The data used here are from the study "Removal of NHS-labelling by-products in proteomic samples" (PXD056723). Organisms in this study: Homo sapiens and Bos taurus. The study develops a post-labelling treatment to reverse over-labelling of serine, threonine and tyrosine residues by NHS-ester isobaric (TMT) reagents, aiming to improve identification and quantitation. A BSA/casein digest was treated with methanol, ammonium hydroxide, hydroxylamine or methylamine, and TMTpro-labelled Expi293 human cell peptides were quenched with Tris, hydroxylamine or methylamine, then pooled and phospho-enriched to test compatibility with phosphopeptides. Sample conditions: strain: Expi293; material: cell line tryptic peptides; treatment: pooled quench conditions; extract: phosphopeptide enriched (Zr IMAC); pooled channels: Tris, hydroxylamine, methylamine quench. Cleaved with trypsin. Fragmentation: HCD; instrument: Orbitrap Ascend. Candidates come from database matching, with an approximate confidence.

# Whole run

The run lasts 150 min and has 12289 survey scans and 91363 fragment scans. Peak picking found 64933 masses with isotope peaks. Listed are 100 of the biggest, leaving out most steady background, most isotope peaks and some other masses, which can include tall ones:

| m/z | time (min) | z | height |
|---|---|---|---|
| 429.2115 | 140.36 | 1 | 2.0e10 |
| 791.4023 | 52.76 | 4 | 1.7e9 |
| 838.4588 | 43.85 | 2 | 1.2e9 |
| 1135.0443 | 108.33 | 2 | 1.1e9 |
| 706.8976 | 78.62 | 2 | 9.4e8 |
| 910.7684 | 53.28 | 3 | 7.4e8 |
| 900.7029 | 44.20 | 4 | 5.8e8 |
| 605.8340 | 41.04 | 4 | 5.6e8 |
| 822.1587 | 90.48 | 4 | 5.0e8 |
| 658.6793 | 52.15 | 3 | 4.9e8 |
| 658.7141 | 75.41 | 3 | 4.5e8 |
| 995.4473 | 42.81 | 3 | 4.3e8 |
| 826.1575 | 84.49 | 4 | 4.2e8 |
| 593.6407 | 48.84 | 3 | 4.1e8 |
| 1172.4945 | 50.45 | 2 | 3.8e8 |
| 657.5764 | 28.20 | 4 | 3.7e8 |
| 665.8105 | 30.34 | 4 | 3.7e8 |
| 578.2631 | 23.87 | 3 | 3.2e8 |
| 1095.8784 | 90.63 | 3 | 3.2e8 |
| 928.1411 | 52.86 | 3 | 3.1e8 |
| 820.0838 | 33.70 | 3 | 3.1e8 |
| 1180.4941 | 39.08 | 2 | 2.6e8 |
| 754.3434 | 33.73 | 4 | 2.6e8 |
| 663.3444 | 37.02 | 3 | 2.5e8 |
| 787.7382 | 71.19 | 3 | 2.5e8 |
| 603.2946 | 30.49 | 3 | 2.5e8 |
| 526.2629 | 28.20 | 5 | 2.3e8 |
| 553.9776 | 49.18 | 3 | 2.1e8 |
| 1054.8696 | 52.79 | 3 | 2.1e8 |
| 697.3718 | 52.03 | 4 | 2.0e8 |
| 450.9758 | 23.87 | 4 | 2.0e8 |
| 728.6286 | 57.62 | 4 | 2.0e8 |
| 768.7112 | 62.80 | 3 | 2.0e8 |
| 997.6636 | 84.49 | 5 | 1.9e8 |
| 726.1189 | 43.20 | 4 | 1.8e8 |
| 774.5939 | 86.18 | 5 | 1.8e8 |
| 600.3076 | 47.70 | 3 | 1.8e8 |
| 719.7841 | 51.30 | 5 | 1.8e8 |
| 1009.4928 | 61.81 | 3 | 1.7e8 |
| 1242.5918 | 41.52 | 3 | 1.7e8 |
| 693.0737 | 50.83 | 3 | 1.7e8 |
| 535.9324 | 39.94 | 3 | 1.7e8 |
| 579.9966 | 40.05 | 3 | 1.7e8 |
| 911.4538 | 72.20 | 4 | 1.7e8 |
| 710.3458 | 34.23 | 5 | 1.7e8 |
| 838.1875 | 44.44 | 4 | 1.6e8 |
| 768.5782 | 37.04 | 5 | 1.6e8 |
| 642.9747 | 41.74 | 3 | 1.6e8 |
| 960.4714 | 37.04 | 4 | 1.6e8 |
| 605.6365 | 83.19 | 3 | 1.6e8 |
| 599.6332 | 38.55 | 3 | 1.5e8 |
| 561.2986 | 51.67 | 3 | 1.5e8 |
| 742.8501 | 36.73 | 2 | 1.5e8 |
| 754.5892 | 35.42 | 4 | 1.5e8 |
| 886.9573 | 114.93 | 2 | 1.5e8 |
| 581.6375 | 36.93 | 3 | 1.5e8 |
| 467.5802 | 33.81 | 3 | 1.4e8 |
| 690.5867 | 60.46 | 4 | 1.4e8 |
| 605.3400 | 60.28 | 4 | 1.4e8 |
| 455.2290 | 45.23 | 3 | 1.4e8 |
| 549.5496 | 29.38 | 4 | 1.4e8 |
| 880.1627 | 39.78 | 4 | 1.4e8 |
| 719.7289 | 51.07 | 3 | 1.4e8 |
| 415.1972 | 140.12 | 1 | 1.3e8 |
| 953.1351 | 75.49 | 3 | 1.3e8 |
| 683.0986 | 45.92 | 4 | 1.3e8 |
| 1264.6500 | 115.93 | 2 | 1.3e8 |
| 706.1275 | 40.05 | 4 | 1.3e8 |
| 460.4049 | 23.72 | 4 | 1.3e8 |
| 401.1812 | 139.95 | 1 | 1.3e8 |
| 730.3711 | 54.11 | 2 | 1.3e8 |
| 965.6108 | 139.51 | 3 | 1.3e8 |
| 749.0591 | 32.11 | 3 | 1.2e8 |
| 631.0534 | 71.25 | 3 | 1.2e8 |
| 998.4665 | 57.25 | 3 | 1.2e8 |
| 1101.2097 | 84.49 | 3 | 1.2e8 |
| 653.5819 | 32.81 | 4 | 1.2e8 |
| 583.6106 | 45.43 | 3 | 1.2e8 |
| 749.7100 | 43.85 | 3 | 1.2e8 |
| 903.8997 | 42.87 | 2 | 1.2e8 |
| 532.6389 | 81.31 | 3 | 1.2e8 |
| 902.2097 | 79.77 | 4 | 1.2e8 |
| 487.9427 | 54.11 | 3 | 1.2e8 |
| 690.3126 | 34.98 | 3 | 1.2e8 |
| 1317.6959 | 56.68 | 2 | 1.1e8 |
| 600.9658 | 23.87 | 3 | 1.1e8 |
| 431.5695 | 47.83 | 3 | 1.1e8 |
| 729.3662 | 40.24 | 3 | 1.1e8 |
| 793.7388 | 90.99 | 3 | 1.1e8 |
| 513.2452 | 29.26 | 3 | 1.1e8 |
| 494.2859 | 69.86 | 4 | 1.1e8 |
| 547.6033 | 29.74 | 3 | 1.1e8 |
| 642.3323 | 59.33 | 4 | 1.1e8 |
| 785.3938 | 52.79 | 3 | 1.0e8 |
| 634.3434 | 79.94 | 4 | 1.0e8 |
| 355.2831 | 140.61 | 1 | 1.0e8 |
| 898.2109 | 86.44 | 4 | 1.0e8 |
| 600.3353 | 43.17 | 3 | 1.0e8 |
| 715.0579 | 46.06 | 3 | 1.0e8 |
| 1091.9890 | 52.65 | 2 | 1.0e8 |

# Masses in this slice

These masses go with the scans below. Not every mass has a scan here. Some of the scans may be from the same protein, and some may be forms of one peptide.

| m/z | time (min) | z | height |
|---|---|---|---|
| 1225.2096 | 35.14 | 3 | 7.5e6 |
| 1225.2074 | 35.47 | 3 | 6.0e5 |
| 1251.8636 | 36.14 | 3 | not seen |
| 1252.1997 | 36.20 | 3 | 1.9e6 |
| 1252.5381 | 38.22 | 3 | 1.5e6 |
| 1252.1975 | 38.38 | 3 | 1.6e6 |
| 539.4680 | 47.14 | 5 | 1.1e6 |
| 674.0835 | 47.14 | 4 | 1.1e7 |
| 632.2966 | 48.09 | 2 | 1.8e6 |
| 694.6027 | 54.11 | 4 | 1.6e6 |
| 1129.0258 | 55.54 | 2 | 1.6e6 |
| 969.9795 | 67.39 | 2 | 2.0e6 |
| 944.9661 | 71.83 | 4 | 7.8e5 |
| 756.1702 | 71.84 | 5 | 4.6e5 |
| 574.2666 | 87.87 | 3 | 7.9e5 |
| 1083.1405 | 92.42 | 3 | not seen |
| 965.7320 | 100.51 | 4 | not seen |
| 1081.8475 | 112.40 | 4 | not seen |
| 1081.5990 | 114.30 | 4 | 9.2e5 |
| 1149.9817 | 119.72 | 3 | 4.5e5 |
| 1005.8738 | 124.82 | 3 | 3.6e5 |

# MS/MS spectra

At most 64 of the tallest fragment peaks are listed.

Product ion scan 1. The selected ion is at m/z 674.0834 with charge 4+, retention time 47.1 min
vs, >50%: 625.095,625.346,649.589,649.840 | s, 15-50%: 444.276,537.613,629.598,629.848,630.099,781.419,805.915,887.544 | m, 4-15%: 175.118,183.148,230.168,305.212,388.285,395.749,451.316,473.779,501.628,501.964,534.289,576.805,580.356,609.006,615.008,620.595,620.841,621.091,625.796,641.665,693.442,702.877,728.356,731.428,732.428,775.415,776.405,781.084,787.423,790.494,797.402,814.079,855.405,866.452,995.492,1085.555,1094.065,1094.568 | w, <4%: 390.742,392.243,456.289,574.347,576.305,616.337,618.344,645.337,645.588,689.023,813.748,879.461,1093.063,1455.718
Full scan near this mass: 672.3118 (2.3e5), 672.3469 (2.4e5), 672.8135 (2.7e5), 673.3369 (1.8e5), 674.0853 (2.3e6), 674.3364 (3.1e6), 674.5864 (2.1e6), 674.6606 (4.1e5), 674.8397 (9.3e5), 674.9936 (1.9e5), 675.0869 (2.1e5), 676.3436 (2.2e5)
Proposed peptide: (+304.21)-SLS(+79.97)YEEPRRHS(+79.97)PPIEK(+304.21)
Est. probability: 0.90
Lower-ranked matches: (+304.21)-S(+79.97)LSYEEPRRHS(+79.97)PPIEK(+304.21) (confidence 0.05)
The peaks do not settle the modification site.
Protein: mRNA-decapping enzyme 1B (DCP1B, Q8IZD4)
Matched peaks (first sequence): [(305.212, "tag ion"), (392.243, "b1"), (395.749, "y4²⁺"), (444.276, "y5²⁺"), (451.316, "y1"), (534.289, "y10³⁺"), (574.347, "b3-H3PO4"), (580.356, "y2"), (649.589, "prec-H3PO4⁴⁺"), (649.840, "prec-H3PO4⁴⁺+i"), (693.442, "y3"), (702.877, "b9-H3PO4²⁺"), (790.494, "y4"), (866.452, "b5-H3PO4"), (887.544, "y5"), (995.492, "b6-H3PO4")]

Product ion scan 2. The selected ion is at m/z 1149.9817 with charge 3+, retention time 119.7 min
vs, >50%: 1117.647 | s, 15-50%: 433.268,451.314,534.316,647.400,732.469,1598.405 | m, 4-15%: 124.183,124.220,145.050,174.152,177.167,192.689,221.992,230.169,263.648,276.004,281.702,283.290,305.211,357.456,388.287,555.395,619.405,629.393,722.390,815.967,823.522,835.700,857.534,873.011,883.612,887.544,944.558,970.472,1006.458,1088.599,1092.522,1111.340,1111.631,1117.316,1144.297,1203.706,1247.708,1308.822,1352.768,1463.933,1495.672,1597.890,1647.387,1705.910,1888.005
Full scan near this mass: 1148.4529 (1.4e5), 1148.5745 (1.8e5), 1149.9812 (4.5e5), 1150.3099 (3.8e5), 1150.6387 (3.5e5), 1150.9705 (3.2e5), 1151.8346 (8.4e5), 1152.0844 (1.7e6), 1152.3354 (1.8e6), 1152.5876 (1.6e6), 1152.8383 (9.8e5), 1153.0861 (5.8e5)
Proposed peptide: (+304.21)-QTLPISGSQTGSSGVIS(+79.97)PQELLK(+304.21)K(+304.21)
Est. probability: 0.95
Protein: mRNA-decapping enzyme 1B (DCP1B, Q8IZD4)
Matched peaks: [(305.211, "tag ion"), (433.268, "b1"), (451.314, "y1"), (534.316, "b2"), (555.395, "y4²⁺"), (619.405, "a3"), (629.393, "b3-H2O"), (647.400, "b3"), (732.469, "y7²⁺"), (815.967, "y8²⁺"), (823.522, "y9-H3PO4²⁺"), (857.534, "b5"), (883.612, "y2"), (944.558, "b6"), (1117.316, "prec-H3PO4³⁺"), (1144.297, "prec-NH3³⁺"), (1463.933, "y7")]

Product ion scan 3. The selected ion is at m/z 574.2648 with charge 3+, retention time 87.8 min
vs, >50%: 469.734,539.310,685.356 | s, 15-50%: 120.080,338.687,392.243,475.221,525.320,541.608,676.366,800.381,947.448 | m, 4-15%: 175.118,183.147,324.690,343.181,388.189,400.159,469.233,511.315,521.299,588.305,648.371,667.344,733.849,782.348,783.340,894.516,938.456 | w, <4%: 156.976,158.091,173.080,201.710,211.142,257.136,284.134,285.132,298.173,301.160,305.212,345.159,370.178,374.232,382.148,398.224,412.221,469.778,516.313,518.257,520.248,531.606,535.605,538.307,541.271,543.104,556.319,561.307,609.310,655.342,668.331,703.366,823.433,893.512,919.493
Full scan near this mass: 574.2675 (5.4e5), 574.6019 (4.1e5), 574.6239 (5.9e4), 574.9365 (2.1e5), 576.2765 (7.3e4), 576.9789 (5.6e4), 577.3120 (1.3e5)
Proposed peptide: (+304.21)-SFHFDPLSSGS(+79.97)R
Est. probability: 0.60
Lower-ranked matches: (+304.21)-SFHFDPLSS(+79.97)GSR (confidence 0.25); (+304.21)-SFHFDPLS(+79.97)SGSR (confidence 0.15)
The peaks do not settle the modification site.
Protein: Palmitoyltransferase ZDHHC5 (ZDHHC5, Q9C0B5)
Matched peaks (first sequence): [(120.080, "immonium F"), (158.091, "y1-NH3"), (175.118, "y1"), (183.147, "int(PL-CO)"), (211.142, "int(PL)"), (257.136, "int(FH-CO)"), (285.132, "int(FH)"), (298.173, "int(PLS)"), (301.160, "y3-H3PO4"), (305.212, "tag ion"), (338.687, "b3²⁺"), (343.181, "y7-H3PO4²⁺"), (388.189, "y4-H3PO4"), (392.243, "b1"), (400.159, "int(HFD)"), (412.221, "b4²⁺"), (469.734, "b5²⁺"), (475.221, "y5-H3PO4"), (511.315, "a2"), (518.257, "b6²⁺"), (521.299, "b2-H2O"), (539.310, "b2"), (541.608, "prec-H3PO4³⁺"), (588.305, "y6-H3PO4"), (609.310, "b8-H2O²⁺"), (648.371, "a3"), (676.366, "b3"), (685.356, "y7-H3PO4"), (783.340, "y7"), (800.381, "y8-H3PO4"), (823.433, "b4"), (938.456, "b5"), (947.448, "y9-H3PO4")]

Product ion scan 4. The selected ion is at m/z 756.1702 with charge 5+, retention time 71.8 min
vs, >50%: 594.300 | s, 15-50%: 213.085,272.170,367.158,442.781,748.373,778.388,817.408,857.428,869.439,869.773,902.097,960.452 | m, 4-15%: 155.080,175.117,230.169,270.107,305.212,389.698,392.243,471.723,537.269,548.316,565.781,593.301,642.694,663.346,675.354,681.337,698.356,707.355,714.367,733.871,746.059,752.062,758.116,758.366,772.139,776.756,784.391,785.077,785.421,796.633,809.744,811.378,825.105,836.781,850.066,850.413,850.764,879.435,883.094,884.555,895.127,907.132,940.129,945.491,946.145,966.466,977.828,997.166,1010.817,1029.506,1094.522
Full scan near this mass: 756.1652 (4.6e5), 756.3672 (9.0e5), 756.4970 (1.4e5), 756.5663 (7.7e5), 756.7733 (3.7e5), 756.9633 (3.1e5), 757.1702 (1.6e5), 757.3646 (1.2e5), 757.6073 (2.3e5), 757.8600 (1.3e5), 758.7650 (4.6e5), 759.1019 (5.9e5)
Proposed peptide: (+304.21)-LLRQS(+79.97)PPLPGREEEPGLGDSGIQSTPGSGHAPR
Est. probability: 0.90
Protein: Palmitoyltransferase ZDHHC5 (ZDHHC5, Q9C0B5)
Matched peaks: [(175.117, "y1"), (272.170, "y2"), (305.212, "tag ion"), (389.698, "y8²⁺"), (442.781, "b5-H3PO4²⁺"), (681.337, "y7"), (714.367, "b16³⁺"), (752.062, "b17³⁺"), (778.388, "y8"), (857.428, "b21³⁺"), (879.435, "y9"), (884.555, "b5-H3PO4"), (895.127, "b22³⁺"), (960.452, "y20²⁺"), (966.466, "y10"), (1094.522, "y11")]

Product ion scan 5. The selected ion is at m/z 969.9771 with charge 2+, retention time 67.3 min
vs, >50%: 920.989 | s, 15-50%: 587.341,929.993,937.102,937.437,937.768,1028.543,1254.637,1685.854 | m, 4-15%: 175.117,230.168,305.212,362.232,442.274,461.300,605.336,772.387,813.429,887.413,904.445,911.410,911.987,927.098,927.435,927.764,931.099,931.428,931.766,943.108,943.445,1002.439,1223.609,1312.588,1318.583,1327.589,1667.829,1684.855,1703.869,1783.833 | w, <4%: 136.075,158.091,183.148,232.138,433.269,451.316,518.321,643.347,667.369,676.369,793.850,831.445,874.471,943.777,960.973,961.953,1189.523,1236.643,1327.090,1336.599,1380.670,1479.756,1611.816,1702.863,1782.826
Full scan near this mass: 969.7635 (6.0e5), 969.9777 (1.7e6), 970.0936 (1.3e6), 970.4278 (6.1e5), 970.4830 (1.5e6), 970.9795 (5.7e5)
Proposed peptide: (+304.21)-GVGS(+79.97)PEPGPTAPYLGR
Est. probability: 0.99
Protein: Palmitoyltransferase ZDHHC5 (ZDHHC5, Q9C0B5)
Matched peaks: [(136.075, "immonium Y"), (158.091, "y1-NH3"), (175.117, "y1"), (232.138, "y2"), (305.212, "tag ion"), (362.232, "b1"), (461.300, "b2"), (518.321, "b3"), (587.341, "b4-H3PO4"), (605.336, "y5"), (676.369, "y6"), (813.429, "b6-H3PO4"), (874.471, "y8"), (911.410, "b6"), (920.989, "prec-H3PO4²⁺"), (960.973, "prec-H2O²⁺"), (1028.543, "y10"), (1236.643, "b11-H3PO4"), (1254.637, "y12"), (1380.670, "y14-H3PO4"), (1479.756, "y15-H3PO4")]

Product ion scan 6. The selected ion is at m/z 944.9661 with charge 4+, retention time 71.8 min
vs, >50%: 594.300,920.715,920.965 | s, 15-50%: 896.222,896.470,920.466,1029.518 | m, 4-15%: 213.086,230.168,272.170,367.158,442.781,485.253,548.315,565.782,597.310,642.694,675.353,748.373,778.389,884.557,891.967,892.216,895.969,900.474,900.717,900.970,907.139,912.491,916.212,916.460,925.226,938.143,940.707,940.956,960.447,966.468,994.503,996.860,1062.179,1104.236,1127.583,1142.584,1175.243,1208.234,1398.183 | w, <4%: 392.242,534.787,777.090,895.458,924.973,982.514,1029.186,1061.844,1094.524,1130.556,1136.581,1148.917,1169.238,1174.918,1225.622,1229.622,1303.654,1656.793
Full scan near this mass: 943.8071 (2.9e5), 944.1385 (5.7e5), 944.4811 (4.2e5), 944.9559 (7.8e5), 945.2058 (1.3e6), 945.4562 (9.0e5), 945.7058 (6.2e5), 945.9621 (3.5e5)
The same neutral mass as scan 4, at another charge and at about the same time. Shared peaks include that scan's y2, y8, y10, y11 and y20²⁺.
Proposed peptide: (+304.21)-LLRQS(+79.97)PPLPGREEEPGLGDSGIQSTPGSGHAPR
Est. probability: 0.60
Lower-ranked matches: anything else (confidence 0.40)
Protein: Palmitoyltransferase ZDHHC5 (ZDHHC5, Q9C0B5), if the peptide is right
Matched peaks: [(272.170, "y2"), (442.781, "b5-H3PO4²⁺"), (778.389, "y8"), (884.557, "b5-H3PO4"), (920.466, "prec-H3PO4⁴⁺"), (920.715, "prec-H3PO4⁴⁺+i"), (920.965, "b13-NH3²⁺"), (940.707, "prec-NH3⁴⁺"), (940.956, "prec-NH3⁴⁺+i"), (960.447, "y20²⁺"), (966.468, "y10"), (1094.524, "y11"), (1127.583, "b17²⁺"), (1169.238, "b31³⁺"), (1398.183, "y28²⁺")]

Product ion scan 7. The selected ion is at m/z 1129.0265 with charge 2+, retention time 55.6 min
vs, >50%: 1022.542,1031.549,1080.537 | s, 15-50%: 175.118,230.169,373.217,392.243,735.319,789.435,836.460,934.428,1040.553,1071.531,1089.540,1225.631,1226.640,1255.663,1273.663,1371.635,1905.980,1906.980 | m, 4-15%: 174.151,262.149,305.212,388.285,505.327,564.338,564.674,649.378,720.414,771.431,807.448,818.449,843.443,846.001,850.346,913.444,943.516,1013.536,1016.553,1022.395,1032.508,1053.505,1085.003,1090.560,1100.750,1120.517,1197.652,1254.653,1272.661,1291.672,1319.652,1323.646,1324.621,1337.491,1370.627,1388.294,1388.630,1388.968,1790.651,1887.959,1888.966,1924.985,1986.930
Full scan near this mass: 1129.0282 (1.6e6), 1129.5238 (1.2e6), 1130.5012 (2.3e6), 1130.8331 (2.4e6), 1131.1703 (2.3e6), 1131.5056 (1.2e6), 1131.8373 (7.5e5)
Proposed peptide: (+304.21)-SLGSAS(+79.97)PGPGQPPLSS(+79.97)PTR
Est. probability: 0.85
Lower-ranked matches: (+304.21)-SLGSAS(+79.97)PGPGQPPLS(+79.97)SPTR (confidence 0.15)
The peaks do not settle the modification site.
Protein: Palmitoyltransferase ZDHHC5 (ZDHHC5, Q9C0B5)
Matched peaks (first sequence): [(175.118, "y1"), (305.212, "tag ion"), (373.217, "y3"), (392.243, "b1"), (505.327, "b2"), (649.378, "b4"), (720.414, "b5"), (789.435, "b6-H3PO4"), (836.460, "y8-H3PO4"), (934.428, "y8"), (943.516, "b8-H3PO4"), (1040.553, "b9-H3PO4"), (1120.517, "prec-NH3²⁺"), (1225.631, "b11-H3PO4"), (1226.640, "b11-H3PO4+i"), (1272.661, "y13-H3PO4"), (1370.627, "y13")]

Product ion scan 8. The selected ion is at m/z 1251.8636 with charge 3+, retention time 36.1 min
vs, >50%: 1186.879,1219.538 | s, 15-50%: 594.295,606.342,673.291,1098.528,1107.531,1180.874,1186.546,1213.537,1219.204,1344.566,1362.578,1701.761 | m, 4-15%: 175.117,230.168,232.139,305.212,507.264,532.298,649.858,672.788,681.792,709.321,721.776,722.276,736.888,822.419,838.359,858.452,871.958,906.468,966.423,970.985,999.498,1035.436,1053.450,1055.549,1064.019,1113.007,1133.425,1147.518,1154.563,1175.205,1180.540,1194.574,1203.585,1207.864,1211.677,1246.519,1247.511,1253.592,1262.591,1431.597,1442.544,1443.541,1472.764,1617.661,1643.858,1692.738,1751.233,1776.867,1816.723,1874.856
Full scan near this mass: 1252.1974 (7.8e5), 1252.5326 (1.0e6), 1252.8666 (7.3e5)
Proposed peptide: (+304.21)-NK(+304.21)GTSDSSSGNVS(+79.97)EGESPPDS(+79.97)QEDSFQGR
Est. probability: 0.95
Protein: PHD finger protein 10 (PHF10, Q8WUB8)
Matched peaks: [(175.117, "y1"), (232.139, "y2"), (305.212, "tag ion"), (507.264, "y4"), (594.295, "y5"), (606.342, "b6²⁺"), (649.858, "b7²⁺"), (672.788, "y12-H3PO4²⁺"), (673.291, "y12-H3PO4²⁺+i"), (709.321, "y6"), (721.776, "y12²⁺"), (722.276, "y12²⁺+i"), (736.888, "b9²⁺"), (822.419, "b11²⁺"), (838.359, "y7"), (871.958, "b12²⁺"), (906.468, "b13-H3PO4²⁺"), (966.423, "y8"), (970.985, "b14-H3PO4²⁺"), (999.498, "b15-H3PO4²⁺"), (1035.436, "y9-H3PO4"), (1064.019, "b16-H3PO4²⁺"), (1107.531, "b17-H3PO4²⁺"), (1113.007, "b16²⁺"), (1133.425, "y9"), (1147.518, "b17-H2O²⁺"), (1211.677, "b6"), (1219.204, "prec-H3PO4³⁺"), (1219.538, "prec-H3PO4³⁺+i"), (1247.511, "y11-H3PO4"), (1344.566, "y12-H3PO4"), (1431.597, "y13-H3PO4"), (1442.544, "y12"), (1443.541, "y12+i"), (1472.764, "b9"), (1617.661, "y15-H3PO4")]

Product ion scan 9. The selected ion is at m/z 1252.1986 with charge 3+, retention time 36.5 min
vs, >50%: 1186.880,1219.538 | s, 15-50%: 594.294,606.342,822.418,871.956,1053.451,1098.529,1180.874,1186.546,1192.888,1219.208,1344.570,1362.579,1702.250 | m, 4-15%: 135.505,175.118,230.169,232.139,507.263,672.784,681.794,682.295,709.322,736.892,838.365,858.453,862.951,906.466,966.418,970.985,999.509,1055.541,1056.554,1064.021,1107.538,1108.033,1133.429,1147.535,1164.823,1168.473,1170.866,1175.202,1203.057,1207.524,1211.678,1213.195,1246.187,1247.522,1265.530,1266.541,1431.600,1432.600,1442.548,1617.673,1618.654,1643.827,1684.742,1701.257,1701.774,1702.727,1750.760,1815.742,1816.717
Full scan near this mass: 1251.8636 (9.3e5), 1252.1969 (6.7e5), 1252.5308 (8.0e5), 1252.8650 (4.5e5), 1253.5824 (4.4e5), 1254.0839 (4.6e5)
Proposed peptide: (+304.21)-NK(+304.21)GTSDSSSGNVS(+79.97)EGES(+79.97)PPDSQEDSFQGR at M+1
Est. probability: 0.98
Protein: PHD finger protein 10 (PHF10, Q8WUB8)
Matched peaks: [(175.118, "y1"), (232.139, "y2"), (507.263, "y4"), (594.294, "y5"), (606.342, "b6²⁺"), (672.784, "y12-H2O²⁺"), (681.794, "y12²⁺"), (682.295, "y12²⁺+i"), (709.322, "y6"), (736.892, "b9²⁺"), (822.418, "b11²⁺"), (838.365, "y7"), (862.951, "b12-H2O²⁺"), (871.956, "b12²⁺"), (906.466, "b13-H3PO4²⁺"), (966.418, "y8"), (970.985, "b14-H3PO4²⁺"), (1053.451, "y9"), (1064.021, "b16-H3PO4²⁺"), (1168.473, "y10"), (1211.678, "b6"), (1219.208, "prec-H3PO4³⁺"), (1219.538, "prec-H3PO4³⁺+i"), (1246.187, "prec-NH3³⁺"), (1247.522, "y11-H2O"), (1265.530, "y11"), (1266.541, "y11+i"), (1344.570, "y12-H2O"), (1362.579, "y12"), (1431.600, "y13-H3PO4"), (1432.600, "y13-H3PO4+i"), (1617.673, "y15-H3PO4"), (1643.827, "b11")]

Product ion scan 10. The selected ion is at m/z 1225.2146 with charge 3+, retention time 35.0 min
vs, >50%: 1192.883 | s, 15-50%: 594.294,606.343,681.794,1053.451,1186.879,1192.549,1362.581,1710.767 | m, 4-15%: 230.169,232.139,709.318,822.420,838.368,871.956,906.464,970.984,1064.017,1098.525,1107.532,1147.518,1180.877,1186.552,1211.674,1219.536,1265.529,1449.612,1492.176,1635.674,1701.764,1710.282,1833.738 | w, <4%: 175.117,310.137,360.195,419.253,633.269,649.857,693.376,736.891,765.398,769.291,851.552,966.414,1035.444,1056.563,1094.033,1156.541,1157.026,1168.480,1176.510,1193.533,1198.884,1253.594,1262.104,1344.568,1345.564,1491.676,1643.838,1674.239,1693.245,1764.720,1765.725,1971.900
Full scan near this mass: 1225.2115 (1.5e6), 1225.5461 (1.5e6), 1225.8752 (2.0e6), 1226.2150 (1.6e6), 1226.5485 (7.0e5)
Against scan 8, the neutral mass is about 79.95 Da lighter. Recurring here: that scan's b11²⁺, b12²⁺, y1, y2, y5, y6, y7 and y8. Shifted by that mass, divided by the ion's charge: scan 8's y12 to 1362.581, y12²⁺ to 681.794.
Proposed peptide: (+304.21)-NK(+304.21)GTSDSSSGNVS(+79.97)EGESPPDSQEDSFQGR
Est. probability: 0.99
Protein: PHD finger protein 10 (PHF10, Q8WUB8)
Matched peaks: [(175.117, "y1"), (232.139, "y2"), (310.137, "int(PPD)"), (360.195, "y3"), (419.253, "b1"), (594.294, "y5"), (606.343, "b6²⁺"), (633.269, "y11²⁺"), (649.857, "b7²⁺"), (681.794, "y12²⁺"), (693.376, "b8²⁺"), (709.318, "y6"), (736.891, "b9²⁺"), (765.398, "b10²⁺"), (822.420, "b11²⁺"), (838.368, "y7"), (851.552, "b2"), (871.956, "b12²⁺"), (906.464, "b13-H3PO4²⁺"), (966.414, "y8"), (970.984, "b14-H3PO4²⁺"), (1035.444, "y9-H2O"), (1053.451, "y9"), (1064.017, "b16-H3PO4²⁺"), (1107.532, "b17-H3PO4²⁺"), (1147.518, "b17-H2O²⁺"), (1168.480, "y10"), (1192.549, "prec-H3PO4³⁺"), (1192.883, "prec-H3PO4³⁺+i"), (1211.674, "b6"), (1219.536, "prec-NH3³⁺"), (1262.104, "b20-H3PO4²⁺"), (1265.529, "y11"), (1344.568, "y12-H2O"), (1345.564, "y12-NH3"), (1362.581, "y12"), (1449.612, "y13"), (1491.676, "b24-H3PO4²⁺"), (1492.176, "b24-H3PO4²⁺+i"), (1635.674, "y15"), (1643.838, "b11"), (1764.720, "y16"), (1765.725, "y16+i"), (1833.738, "y17-H3PO4")]

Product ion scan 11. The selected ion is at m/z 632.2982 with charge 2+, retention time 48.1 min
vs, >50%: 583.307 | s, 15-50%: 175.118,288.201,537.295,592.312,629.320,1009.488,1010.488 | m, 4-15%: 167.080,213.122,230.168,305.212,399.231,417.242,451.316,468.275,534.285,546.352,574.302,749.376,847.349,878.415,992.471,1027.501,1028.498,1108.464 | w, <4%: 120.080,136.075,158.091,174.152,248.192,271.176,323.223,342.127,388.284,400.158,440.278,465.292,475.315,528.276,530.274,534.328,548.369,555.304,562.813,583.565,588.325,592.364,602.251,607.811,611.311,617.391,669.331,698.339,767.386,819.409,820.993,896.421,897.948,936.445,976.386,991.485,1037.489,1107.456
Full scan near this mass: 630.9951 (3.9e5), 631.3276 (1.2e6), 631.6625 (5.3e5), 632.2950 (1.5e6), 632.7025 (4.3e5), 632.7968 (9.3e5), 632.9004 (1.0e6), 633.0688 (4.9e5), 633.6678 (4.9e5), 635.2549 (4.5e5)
Proposed peptide: (+304.21)-YS(+79.97)PDELR
Est. probability: 0.99
Protein: PHD finger protein 10 (PHF10, Q8WUB8)
Matched peaks: [(136.075, "immonium Y"), (158.091, "y1-NH3"), (175.118, "y1"), (271.176, "y2-NH3"), (288.201, "y2"), (305.212, "tag ion"), (342.127, "int(PDE)"), (399.231, "y3-H2O"), (417.242, "y3"), (440.278, "a1"), (468.275, "b1"), (537.295, "b2-H3PO4"), (583.307, "prec-H3PO4²⁺"), (611.311, "y5-H2O"), (629.320, "y5"), (698.339, "y6-H3PO4"), (749.376, "b4-H3PO4"), (847.349, "b4"), (878.415, "b5-H3PO4"), (976.386, "b5")]

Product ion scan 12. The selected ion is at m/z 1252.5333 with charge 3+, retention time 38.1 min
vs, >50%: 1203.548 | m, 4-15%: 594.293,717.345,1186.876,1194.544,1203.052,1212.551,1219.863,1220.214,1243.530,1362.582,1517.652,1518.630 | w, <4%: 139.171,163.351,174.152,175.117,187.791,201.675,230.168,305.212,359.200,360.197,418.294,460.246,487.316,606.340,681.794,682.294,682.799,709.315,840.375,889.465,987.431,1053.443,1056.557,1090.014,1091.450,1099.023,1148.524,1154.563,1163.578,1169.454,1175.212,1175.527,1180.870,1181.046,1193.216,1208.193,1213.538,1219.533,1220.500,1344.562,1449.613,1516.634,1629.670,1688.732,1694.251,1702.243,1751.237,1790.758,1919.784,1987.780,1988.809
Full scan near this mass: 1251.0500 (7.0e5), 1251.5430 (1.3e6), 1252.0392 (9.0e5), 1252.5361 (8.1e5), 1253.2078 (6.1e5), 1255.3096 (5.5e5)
Proposed peptide: (+304.21)-NK(+304.21)GTSDS(+79.97)SSGNVS(+79.97)EGESPPDSQEDSFQGR at M+2
Est. probability: 0.10
Lower-ranked matches: (+304.21)-NK(+304.21)GTSDSSS(+79.97)GNVS(+79.97)EGESPPDSQEDSFQGR at M+2 (confidence 0.10); (+304.21)-NK(+304.21)GTSDSS(+79.97)SGNVS(+79.97)EGESPPDSQEDSFQGR at M+2 (confidence 0.10); (+304.21)-NK(+304.21)GTSDS(+79.97)SS(+79.97)GNVSEGESPPDSQEDSFQGR at M+2 (confidence 0.05); anything else (confidence 0.65)
The peaks do not settle the modification site.
Protein: PHD finger protein 10 (PHF10, Q8WUB8), if the peptide is right
Matched peaks (first sequence): [(175.117, "y1"), (305.212, "tag ion"), (360.197, "y3"), (594.293, "y5"), (606.340, "b6²⁺"), (681.794, "y12²⁺"), (682.294, "y12²⁺+i"), (682.799, "y12²⁺+2i"), (709.315, "y6"), (1053.443, "y9"), (1344.562, "y12-H2O"), (1362.582, "y12"), (1449.613, "y13")]

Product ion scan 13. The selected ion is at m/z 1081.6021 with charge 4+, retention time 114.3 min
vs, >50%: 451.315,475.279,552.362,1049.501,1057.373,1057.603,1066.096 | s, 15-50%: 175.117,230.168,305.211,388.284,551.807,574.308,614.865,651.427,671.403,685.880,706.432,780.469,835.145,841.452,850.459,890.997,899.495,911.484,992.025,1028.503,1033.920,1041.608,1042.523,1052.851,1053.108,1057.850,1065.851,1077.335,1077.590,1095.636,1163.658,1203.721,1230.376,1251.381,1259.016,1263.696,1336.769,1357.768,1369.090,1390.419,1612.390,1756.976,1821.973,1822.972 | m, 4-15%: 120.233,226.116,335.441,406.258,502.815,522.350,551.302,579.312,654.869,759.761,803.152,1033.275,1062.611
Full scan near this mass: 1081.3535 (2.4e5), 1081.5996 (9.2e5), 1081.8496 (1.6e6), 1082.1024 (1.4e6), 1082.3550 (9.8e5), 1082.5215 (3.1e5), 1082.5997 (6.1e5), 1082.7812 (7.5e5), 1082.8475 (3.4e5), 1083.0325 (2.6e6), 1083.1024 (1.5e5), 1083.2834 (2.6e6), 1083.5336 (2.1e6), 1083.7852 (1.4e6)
Proposed peptide: (+304.21)-TS(+79.97)PK(+304.21)PAVVETVTTAK(+304.21)PQQIQALM(+15.99)DEVTK(+304.21)
Est. probability: 0.90
Protein: Methionine--tRNA ligase, cytoplasmic (MARS1, P56192)
Matched peaks: [(305.211, "tag ion"), (406.258, "b1"), (451.315, "y1"), (475.279, "b2-H3PO4"), (502.815, "b4-H3PO4²⁺"), (551.807, "b4²⁺"), (552.362, "y2"), (651.427, "y3"), (706.432, "int(TTAK(+304.21))"), (780.469, "y4"), (835.145, "b15³⁺"), (841.452, "b10-NH3²⁺"), (899.495, "b11²⁺"), (992.025, "b13-NH3²⁺"), (1042.523, "y6"), (1077.335, "prec-NH3⁴⁺"), (1077.590, "prec-NH3⁴⁺+i"), (1263.696, "y17²⁺")]

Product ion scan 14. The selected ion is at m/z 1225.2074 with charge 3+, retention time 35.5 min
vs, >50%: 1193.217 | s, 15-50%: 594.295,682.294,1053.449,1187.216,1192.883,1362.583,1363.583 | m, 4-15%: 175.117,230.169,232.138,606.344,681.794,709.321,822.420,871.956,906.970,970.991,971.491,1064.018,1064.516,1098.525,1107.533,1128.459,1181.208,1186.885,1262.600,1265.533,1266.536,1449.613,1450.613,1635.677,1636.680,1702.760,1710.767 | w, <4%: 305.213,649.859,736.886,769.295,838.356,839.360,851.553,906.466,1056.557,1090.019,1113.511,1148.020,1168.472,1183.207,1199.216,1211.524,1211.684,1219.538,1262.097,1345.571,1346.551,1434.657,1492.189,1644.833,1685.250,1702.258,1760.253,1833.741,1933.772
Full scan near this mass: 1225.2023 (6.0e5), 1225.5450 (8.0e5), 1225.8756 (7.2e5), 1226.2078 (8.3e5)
The same precursor as scan 10 and at about the same time. The peaks in common include scan 10's y7, y9, y10, y11, y12, y12²⁺, y13 and y15.
Proposed peptide: (+304.21)-NK(+304.21)GTSDSSSGNVS(+79.97)EGESPPDSQEDSFQGR
Est. probability: 0.98
Protein: PHD finger protein 10 (PHF10, Q8WUB8)
Matched peaks: [(175.117, "y1"), (232.138, "y2"), (305.213, "tag ion"), (594.295, "y5"), (606.344, "b6²⁺"), (649.859, "b7²⁺"), (681.794, "y12²⁺"), (682.294, "y12²⁺+i"), (709.321, "y6"), (736.886, "b9²⁺"), (822.420, "b11²⁺"), (838.356, "y7"), (839.360, "y7+i"), (851.553, "b2"), (871.956, "b12²⁺"), (906.466, "b13-H3PO4²⁺"), (906.970, "b13-H3PO4²⁺+i"), (970.991, "b14-H3PO4²⁺"), (971.491, "b14-H3PO4²⁺+i"), (1053.449, "y9"), (1064.018, "b16-H3PO4²⁺"), (1064.516, "b16-H3PO4²⁺+i"), (1107.533, "b17-H3PO4²⁺"), (1168.472, "y10"), (1211.684, "b6"), (1219.538, "prec-NH3³⁺"), (1262.097, "b20-H3PO4²⁺"), (1262.600, "b20-H3PO4²⁺+i"), (1265.533, "y11"), (1266.536, "y11+i"), (1362.583, "y12"), (1363.583, "y12+i"), (1449.613, "y13"), (1450.613, "y13+i"), (1635.677, "y15"), (1636.680, "y15+i"), (1833.741, "y17-H3PO4")]

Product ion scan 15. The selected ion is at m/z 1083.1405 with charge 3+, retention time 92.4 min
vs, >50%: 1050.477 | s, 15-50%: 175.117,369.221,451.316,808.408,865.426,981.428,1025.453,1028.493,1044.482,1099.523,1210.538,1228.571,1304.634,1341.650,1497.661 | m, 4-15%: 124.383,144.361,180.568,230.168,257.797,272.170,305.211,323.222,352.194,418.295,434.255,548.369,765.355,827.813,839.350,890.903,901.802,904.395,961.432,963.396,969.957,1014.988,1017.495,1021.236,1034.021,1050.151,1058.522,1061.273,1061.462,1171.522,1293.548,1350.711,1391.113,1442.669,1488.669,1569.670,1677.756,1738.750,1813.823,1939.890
Proposed peptide: (+304.21)-ESEDSETQPFDTHLEAYGPC(+57.02)LS(+79.97)PPR at M+1
Est. probability: 0.90
Protein: Mediator of DNA damage checkpoint protein 1 (MDC1, Q14676)
Matched peaks: [(175.117, "y1"), (272.170, "y2"), (305.211, "tag ion"), (352.194, "y3-NH3"), (369.221, "y3"), (434.255, "b1"), (765.355, "b4"), (808.408, "y7-H3PO4"), (865.426, "y8-H3PO4"), (904.395, "b13²⁺"), (961.432, "y16-H2O²⁺"), (963.396, "y8"), (969.957, "y17-H3PO4²⁺"), (981.428, "b6"), (1025.453, "b15²⁺"), (1028.493, "y9-H3PO4"), (1050.151, "prec-H3PO4³⁺"), (1050.477, "prec-H3PO4³⁺+i"), (1099.523, "y10-H3PO4"), (1210.538, "b8"), (1228.571, "y11-H3PO4"), (1341.650, "y12-H3PO4"), (1569.670, "b11"), (1677.756, "y14")]

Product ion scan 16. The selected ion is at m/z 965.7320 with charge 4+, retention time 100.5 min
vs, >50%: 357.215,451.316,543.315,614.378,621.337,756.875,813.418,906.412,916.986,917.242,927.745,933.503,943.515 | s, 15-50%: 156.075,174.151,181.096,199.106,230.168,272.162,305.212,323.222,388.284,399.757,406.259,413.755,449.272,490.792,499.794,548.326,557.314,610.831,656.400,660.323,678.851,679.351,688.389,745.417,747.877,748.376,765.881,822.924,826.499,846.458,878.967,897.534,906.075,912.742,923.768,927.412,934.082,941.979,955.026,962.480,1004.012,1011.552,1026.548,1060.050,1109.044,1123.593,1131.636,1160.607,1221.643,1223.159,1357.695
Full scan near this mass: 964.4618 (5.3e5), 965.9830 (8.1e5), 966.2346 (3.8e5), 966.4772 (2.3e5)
Proposed peptide: (+304.21)-THLGLATNEDSSLLAK(+304.21)DS(+79.97)PPT(+79.97)PTMYK(+304.21)
Est. probability: 0.85
Lower-ranked matches: (+304.21)-THLGLATNEDSS(+79.97)LLAK(+304.21)DSPPT(+79.97)PTMYK(+304.21) (confidence 0.10)
The peaks do not settle the modification site.
Protein: Palmitoyltransferase ZDHHC5 (ZDHHC5, Q9C0B5)
Matched peaks (first sequence): [(181.096, "int(PT-H2O)"), (199.106, "int(PT)"), (272.162, "b2²⁺"), (305.212, "tag ion"), (357.215, "b4²⁺"), (406.259, "b1"), (413.755, "b5²⁺"), (449.272, "b6²⁺"), (451.316, "y1"), (490.792, "b7-H2O²⁺"), (499.794, "b7²⁺"), (543.315, "b2"), (610.831, "y8-H3PO4²⁺"), (614.378, "y2"), (621.337, "b9²⁺"), (656.400, "b3"), (678.851, "b10²⁺"), (679.351, "b10²⁺+i"), (745.417, "y3"), (756.875, "b12-H2O²⁺"), (765.881, "b12²⁺"), (813.418, "b13-H2O²⁺"), (826.499, "b5"), (846.458, "y4"), (878.967, "b14²⁺"), (897.534, "b6"), (943.515, "y5"), (1026.548, "y6-H3PO4"), (1060.050, "y13-H3PO4²⁺"), (1109.044, "y13²⁺"), (1123.593, "y7-H3PO4")]

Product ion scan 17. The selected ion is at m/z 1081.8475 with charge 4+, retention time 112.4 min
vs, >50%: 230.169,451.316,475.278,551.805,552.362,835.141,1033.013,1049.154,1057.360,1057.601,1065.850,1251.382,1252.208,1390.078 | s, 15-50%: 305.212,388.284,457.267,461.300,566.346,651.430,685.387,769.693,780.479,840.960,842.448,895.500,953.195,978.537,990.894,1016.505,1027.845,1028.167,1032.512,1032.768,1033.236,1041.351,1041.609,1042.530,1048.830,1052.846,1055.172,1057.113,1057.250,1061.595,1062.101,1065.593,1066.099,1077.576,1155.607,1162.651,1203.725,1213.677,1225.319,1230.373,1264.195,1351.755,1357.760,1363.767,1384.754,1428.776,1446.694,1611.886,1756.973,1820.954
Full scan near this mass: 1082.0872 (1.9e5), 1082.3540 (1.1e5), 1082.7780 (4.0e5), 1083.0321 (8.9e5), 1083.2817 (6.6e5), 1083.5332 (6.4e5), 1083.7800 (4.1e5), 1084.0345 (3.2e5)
Proposed peptide: (+304.21)-TS(+79.97)PK(+304.21)PAVVETVTTAK(+304.21)PQQIQALM(+15.99)DEVTK(+304.21) at M+1
Est. probability: 0.80
Lower-ranked matches: (+304.21)-T(+79.97)SPK(+304.21)PAVVETVTTAK(+304.21)PQQIQALM(+15.99)DEVTK(+304.21) at M+1 (confidence 0.15)
The peaks do not settle the modification site.
Protein: Methionine--tRNA ligase, cytoplasmic (MARS1, P56192)
Matched peaks (first sequence): [(305.212, "tag ion"), (451.316, "y1"), (475.278, "b2-H3PO4"), (551.805, "b4²⁺"), (552.362, "y2"), (651.430, "y3"), (685.387, "b7²⁺"), (835.141, "b15³⁺"), (840.960, "b10-H2O²⁺"), (895.500, "y5"), (978.537, "y6-CH4SO"), (1033.236, "b20³⁺"), (1042.530, "y6"), (1065.593, "prec-CH4SO⁴⁺"), (1065.850, "prec-CH4SO⁴⁺+i"), (1066.099, "prec-CH4SO⁴⁺+2i"), (1155.607, "y7"), (1162.651, "y15²⁺"), (1252.208, "b15²⁺"), (1351.755, "b7-H2O"), (1820.954, "y13")]

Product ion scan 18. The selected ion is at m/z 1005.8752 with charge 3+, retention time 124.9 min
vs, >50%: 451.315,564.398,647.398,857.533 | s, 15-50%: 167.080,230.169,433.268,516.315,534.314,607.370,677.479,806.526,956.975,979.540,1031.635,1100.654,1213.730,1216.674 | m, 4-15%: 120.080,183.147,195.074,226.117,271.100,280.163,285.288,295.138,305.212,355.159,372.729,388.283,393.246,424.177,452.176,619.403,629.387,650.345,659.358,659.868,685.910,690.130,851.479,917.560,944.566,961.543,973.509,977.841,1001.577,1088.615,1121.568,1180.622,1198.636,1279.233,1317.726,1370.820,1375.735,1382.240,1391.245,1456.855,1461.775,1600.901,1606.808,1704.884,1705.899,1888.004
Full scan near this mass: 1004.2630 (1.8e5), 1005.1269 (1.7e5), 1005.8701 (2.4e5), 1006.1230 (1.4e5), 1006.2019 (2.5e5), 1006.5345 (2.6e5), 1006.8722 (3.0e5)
Against scan 2, this peptide measures about 432.32 Da lighter. The peaks in common include scan 2's b1, b2, b3, b5, b6 and y1. Shifted by that mass, divided by the ion's charge: that scan's y7 to 1031.635 (y6 here), y7²⁺ to 516.315 (y6²⁺ here).
Proposed peptide: (+304.21)-QTLPISGSQTGSSGVIS(+79.97)PQELLK(+304.21)
Est. probability: 0.99
Protein: mRNA-decapping enzyme 1B (DCP1B, Q8IZD4)
Matched peaks: [(226.117, "int(PQ)"), (305.212, "tag ion"), (355.159, "int(PQE)"), (433.268, "b1"), (451.315, "y1"), (516.315, "y6²⁺"), (534.314, "b2"), (564.398, "y2"), (607.370, "y8-H3PO4²⁺"), (619.403, "a3"), (629.387, "b3-H2O"), (647.398, "b3"), (677.479, "y3"), (806.526, "y4"), (851.479, "y14-H3PO4²⁺"), (857.533, "b5"), (917.560, "y5-NH3"), (944.566, "b6"), (1001.577, "b7"), (1031.635, "y6"), (1088.615, "b8"), (1100.654, "y7-H3PO4"), (1180.622, "y7-H2O"), (1198.636, "y7"), (1213.730, "y8-H3PO4"), (1216.674, "b9"), (1317.726, "b10"), (1456.855, "y11-H3PO4"), (1461.775, "b12"), (1600.901, "y13-H3PO4"), (1704.884, "b15"), (1705.899, "b15+i")]

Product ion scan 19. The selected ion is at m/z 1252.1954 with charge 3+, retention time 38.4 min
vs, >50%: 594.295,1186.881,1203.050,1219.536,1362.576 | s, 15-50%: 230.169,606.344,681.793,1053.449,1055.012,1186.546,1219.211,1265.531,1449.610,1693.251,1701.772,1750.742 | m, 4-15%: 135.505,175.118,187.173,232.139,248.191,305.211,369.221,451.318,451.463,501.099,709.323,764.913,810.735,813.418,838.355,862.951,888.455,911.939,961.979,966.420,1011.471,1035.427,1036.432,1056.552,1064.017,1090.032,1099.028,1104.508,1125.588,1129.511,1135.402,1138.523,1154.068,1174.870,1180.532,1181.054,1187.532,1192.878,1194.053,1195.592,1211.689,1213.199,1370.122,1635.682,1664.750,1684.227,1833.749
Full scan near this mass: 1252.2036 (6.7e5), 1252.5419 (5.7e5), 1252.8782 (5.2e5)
Proposed peptide: (+304.21)-NK(+304.21)GTSDS(+79.97)SSGNVS(+79.97)EGESPPDSQEDSFQGR at M+1
Est. probability: 0.35
Lower-ranked matches: (+304.21)-NK(+304.21)GTSDSS(+79.97)SGNVS(+79.97)EGESPPDSQEDSFQGR at M+1 (confidence 0.25); (+304.21)-NK(+304.21)GTSDSSS(+79.97)GNVS(+79.97)EGESPPDSQEDSFQGR at M+1 (confidence 0.25); anything else (confidence 0.15)
The peaks do not settle the modification site.
Protein: PHD finger protein 10 (PHF10, Q8WUB8)
Matched peaks (first sequence): [(175.118, "y1"), (232.139, "y2"), (305.211, "tag ion"), (594.295, "y5"), (606.344, "b6²⁺"), (681.793, "y12²⁺"), (709.323, "y6"), (813.418, "b11-H3PO4²⁺"), (838.355, "y7"), (862.951, "b12-H3PO4²⁺"), (911.939, "b12²⁺"), (966.420, "y8"), (1036.432, "y9-NH3"), (1053.449, "y9"), (1211.689, "b6"), (1219.211, "prec-H3PO4³⁺"), (1219.536, "prec-H3PO4³⁺+i"), (1265.531, "y11"), (1362.576, "y12"), (1449.610, "y13"), (1635.682, "y15"), (1833.749, "y17-H3PO4")]

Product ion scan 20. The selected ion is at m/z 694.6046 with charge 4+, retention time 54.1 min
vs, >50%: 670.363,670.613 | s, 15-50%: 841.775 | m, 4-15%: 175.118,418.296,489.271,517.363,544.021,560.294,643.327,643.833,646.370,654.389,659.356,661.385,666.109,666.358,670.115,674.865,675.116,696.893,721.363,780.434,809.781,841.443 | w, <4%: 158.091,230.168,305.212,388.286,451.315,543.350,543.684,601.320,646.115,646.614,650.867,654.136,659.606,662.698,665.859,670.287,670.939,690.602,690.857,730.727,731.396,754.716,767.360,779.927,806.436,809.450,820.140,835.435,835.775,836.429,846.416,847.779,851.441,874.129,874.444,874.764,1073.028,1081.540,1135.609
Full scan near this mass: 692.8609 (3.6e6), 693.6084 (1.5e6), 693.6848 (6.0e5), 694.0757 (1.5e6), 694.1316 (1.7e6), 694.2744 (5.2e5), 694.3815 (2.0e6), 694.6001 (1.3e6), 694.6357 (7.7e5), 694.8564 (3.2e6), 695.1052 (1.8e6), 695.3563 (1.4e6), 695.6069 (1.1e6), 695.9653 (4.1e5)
Proposed peptide: (+304.21)-LVPTGPTHREPS(+79.97)PVRYDNLSR
Est. probability: 0.90
Protein: Palmitoyltransferase ZDHHC5 (ZDHHC5, Q9C0B5)
Matched peaks: [(158.091, "y1-NH3"), (175.118, "y1"), (305.212, "tag ion"), (418.296, "b1"), (489.271, "y4"), (517.363, "b2"), (560.294, "y9²⁺"), (643.327, "y11-H3PO4²⁺"), (643.833, "y11-H3PO4²⁺+i"), (670.115, "prec-H3PO4⁴⁺"), (696.893, "b10²⁺"), (767.360, "y6"), (779.927, "b12-H3PO4²⁺")]

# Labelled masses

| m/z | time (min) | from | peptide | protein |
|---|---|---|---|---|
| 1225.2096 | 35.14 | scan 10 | (+304.21)-NK(+304.21)GTSDSSSGNVS(+79.97)EGESPPDSQEDSFQGR | PHF10 |
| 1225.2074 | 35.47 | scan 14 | (+304.21)-NK(+304.21)GTSDSSSGNVS(+79.97)EGESPPDSQEDSFQGR | PHF10 |
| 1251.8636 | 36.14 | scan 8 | (+304.21)-NK(+304.21)GTSDSSSGNVS(+79.97)EGESPPDS(+79.97)QEDSFQGR | PHF10 |
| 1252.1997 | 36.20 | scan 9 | (+304.21)-NK(+304.21)GTSDSSSGNVS(+79.97)EGES(+79.97)PPDSQEDSFQGR at M+1 | PHF10 |
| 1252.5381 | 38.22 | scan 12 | (+304.21)-NK(+304.21)GTSDS(+79.97)SSGNVS(+79.97)EGESPPDSQEDSFQGR at M+2 (only a guess) | PHF10, if the peptide is right |
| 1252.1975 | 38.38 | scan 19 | (+304.21)-NK(+304.21)GTSDS(+79.97)SSGNVS(+79.97)EGESPPDSQEDSFQGR at M+1 (site uncertain) | PHF10 |
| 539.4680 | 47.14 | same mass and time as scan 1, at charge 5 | (+304.21)-SLS(+79.97)YEEPRRHS(+79.97)PPIEK(+304.21) (site uncertain) | DCP1B |
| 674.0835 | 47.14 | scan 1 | (+304.21)-SLS(+79.97)YEEPRRHS(+79.97)PPIEK(+304.21) (site uncertain) | DCP1B |
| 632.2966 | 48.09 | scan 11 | (+304.21)-YS(+79.97)PDELR | PHF10 |
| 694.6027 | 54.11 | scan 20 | (+304.21)-LVPTGPTHREPS(+79.97)PVRYDNLSR | ZDHHC5 |
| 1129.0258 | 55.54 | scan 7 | (+304.21)-SLGSAS(+79.97)PGPGQPPLSS(+79.97)PTR (site uncertain) | ZDHHC5 |
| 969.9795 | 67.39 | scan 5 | (+304.21)-GVGS(+79.97)PEPGPTAPYLGR | ZDHHC5 |
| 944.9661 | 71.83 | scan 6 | (+304.21)-LLRQS(+79.97)PPLPGREEEPGLGDSGIQSTPGSGHAPR (uncertain) | ZDHHC5, if the peptide is right |
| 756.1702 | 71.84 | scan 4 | (+304.21)-LLRQS(+79.97)PPLPGREEEPGLGDSGIQSTPGSGHAPR | ZDHHC5 |
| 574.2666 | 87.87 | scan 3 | (+304.21)-SFHFDPLSSGS(+79.97)R (site uncertain) | ZDHHC5 |
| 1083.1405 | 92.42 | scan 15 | (+304.21)-ESEDSETQPFDTHLEAYGPC(+57.02)LS(+79.97)PPR at M+1 | MDC1 |
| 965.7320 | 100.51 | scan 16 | (+304.21)-THLGLATNEDSSLLAK(+304.21)DS(+79.97)PPT(+79.97)PTMYK(+304.21) (site uncertain) | ZDHHC5 |
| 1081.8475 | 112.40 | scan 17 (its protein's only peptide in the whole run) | (+304.21)-TS(+79.97)PK(+304.21)PAVVETVTTAK(+304.21)PQQIQALM(+15.99)DEVTK(+304.21) at M+1 (site uncertain) | MARS1 (rests on one peptide) |
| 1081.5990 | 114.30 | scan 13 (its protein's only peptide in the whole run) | (+304.21)-TS(+79.97)PK(+304.21)PAVVETVTTAK(+304.21)PQQIQALM(+15.99)DEVTK(+304.21) | MARS1 (rests on one peptide) |
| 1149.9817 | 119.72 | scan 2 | (+304.21)-QTLPISGSQTGSSGVIS(+79.97)PQELLK(+304.21)K(+304.21) | DCP1B |
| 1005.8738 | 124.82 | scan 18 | (+304.21)-QTLPISGSQTGSSGVIS(+79.97)PQELLK(+304.21) | DCP1B |

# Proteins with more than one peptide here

- Scans 1, 2 and 18: 3 peptides of mRNA-decapping enzyme 1B (DCP1B, Q8IZD4). These scans cover residues 273-288 and 432-455 of its 617 residues.
- Scans 3, 4, 5, 7, 16 and 20: 6 peptides of Palmitoyltransferase ZDHHC5 (ZDHHC5, Q9C0B5). These scans cover residues 328-353, 415-426, 518-538, 550-582, 618-633 and 679-697 of its 715 residues. Scan 6 may belong here too.
- Scans 8, 9, 10, 11, 14 and 19: 2 peptides of PHD finger protein 10 (PHF10, Q8WUB8). These scans cover residues 269-275 and 315-343 of its 498 residues. Scan 12 may belong here too.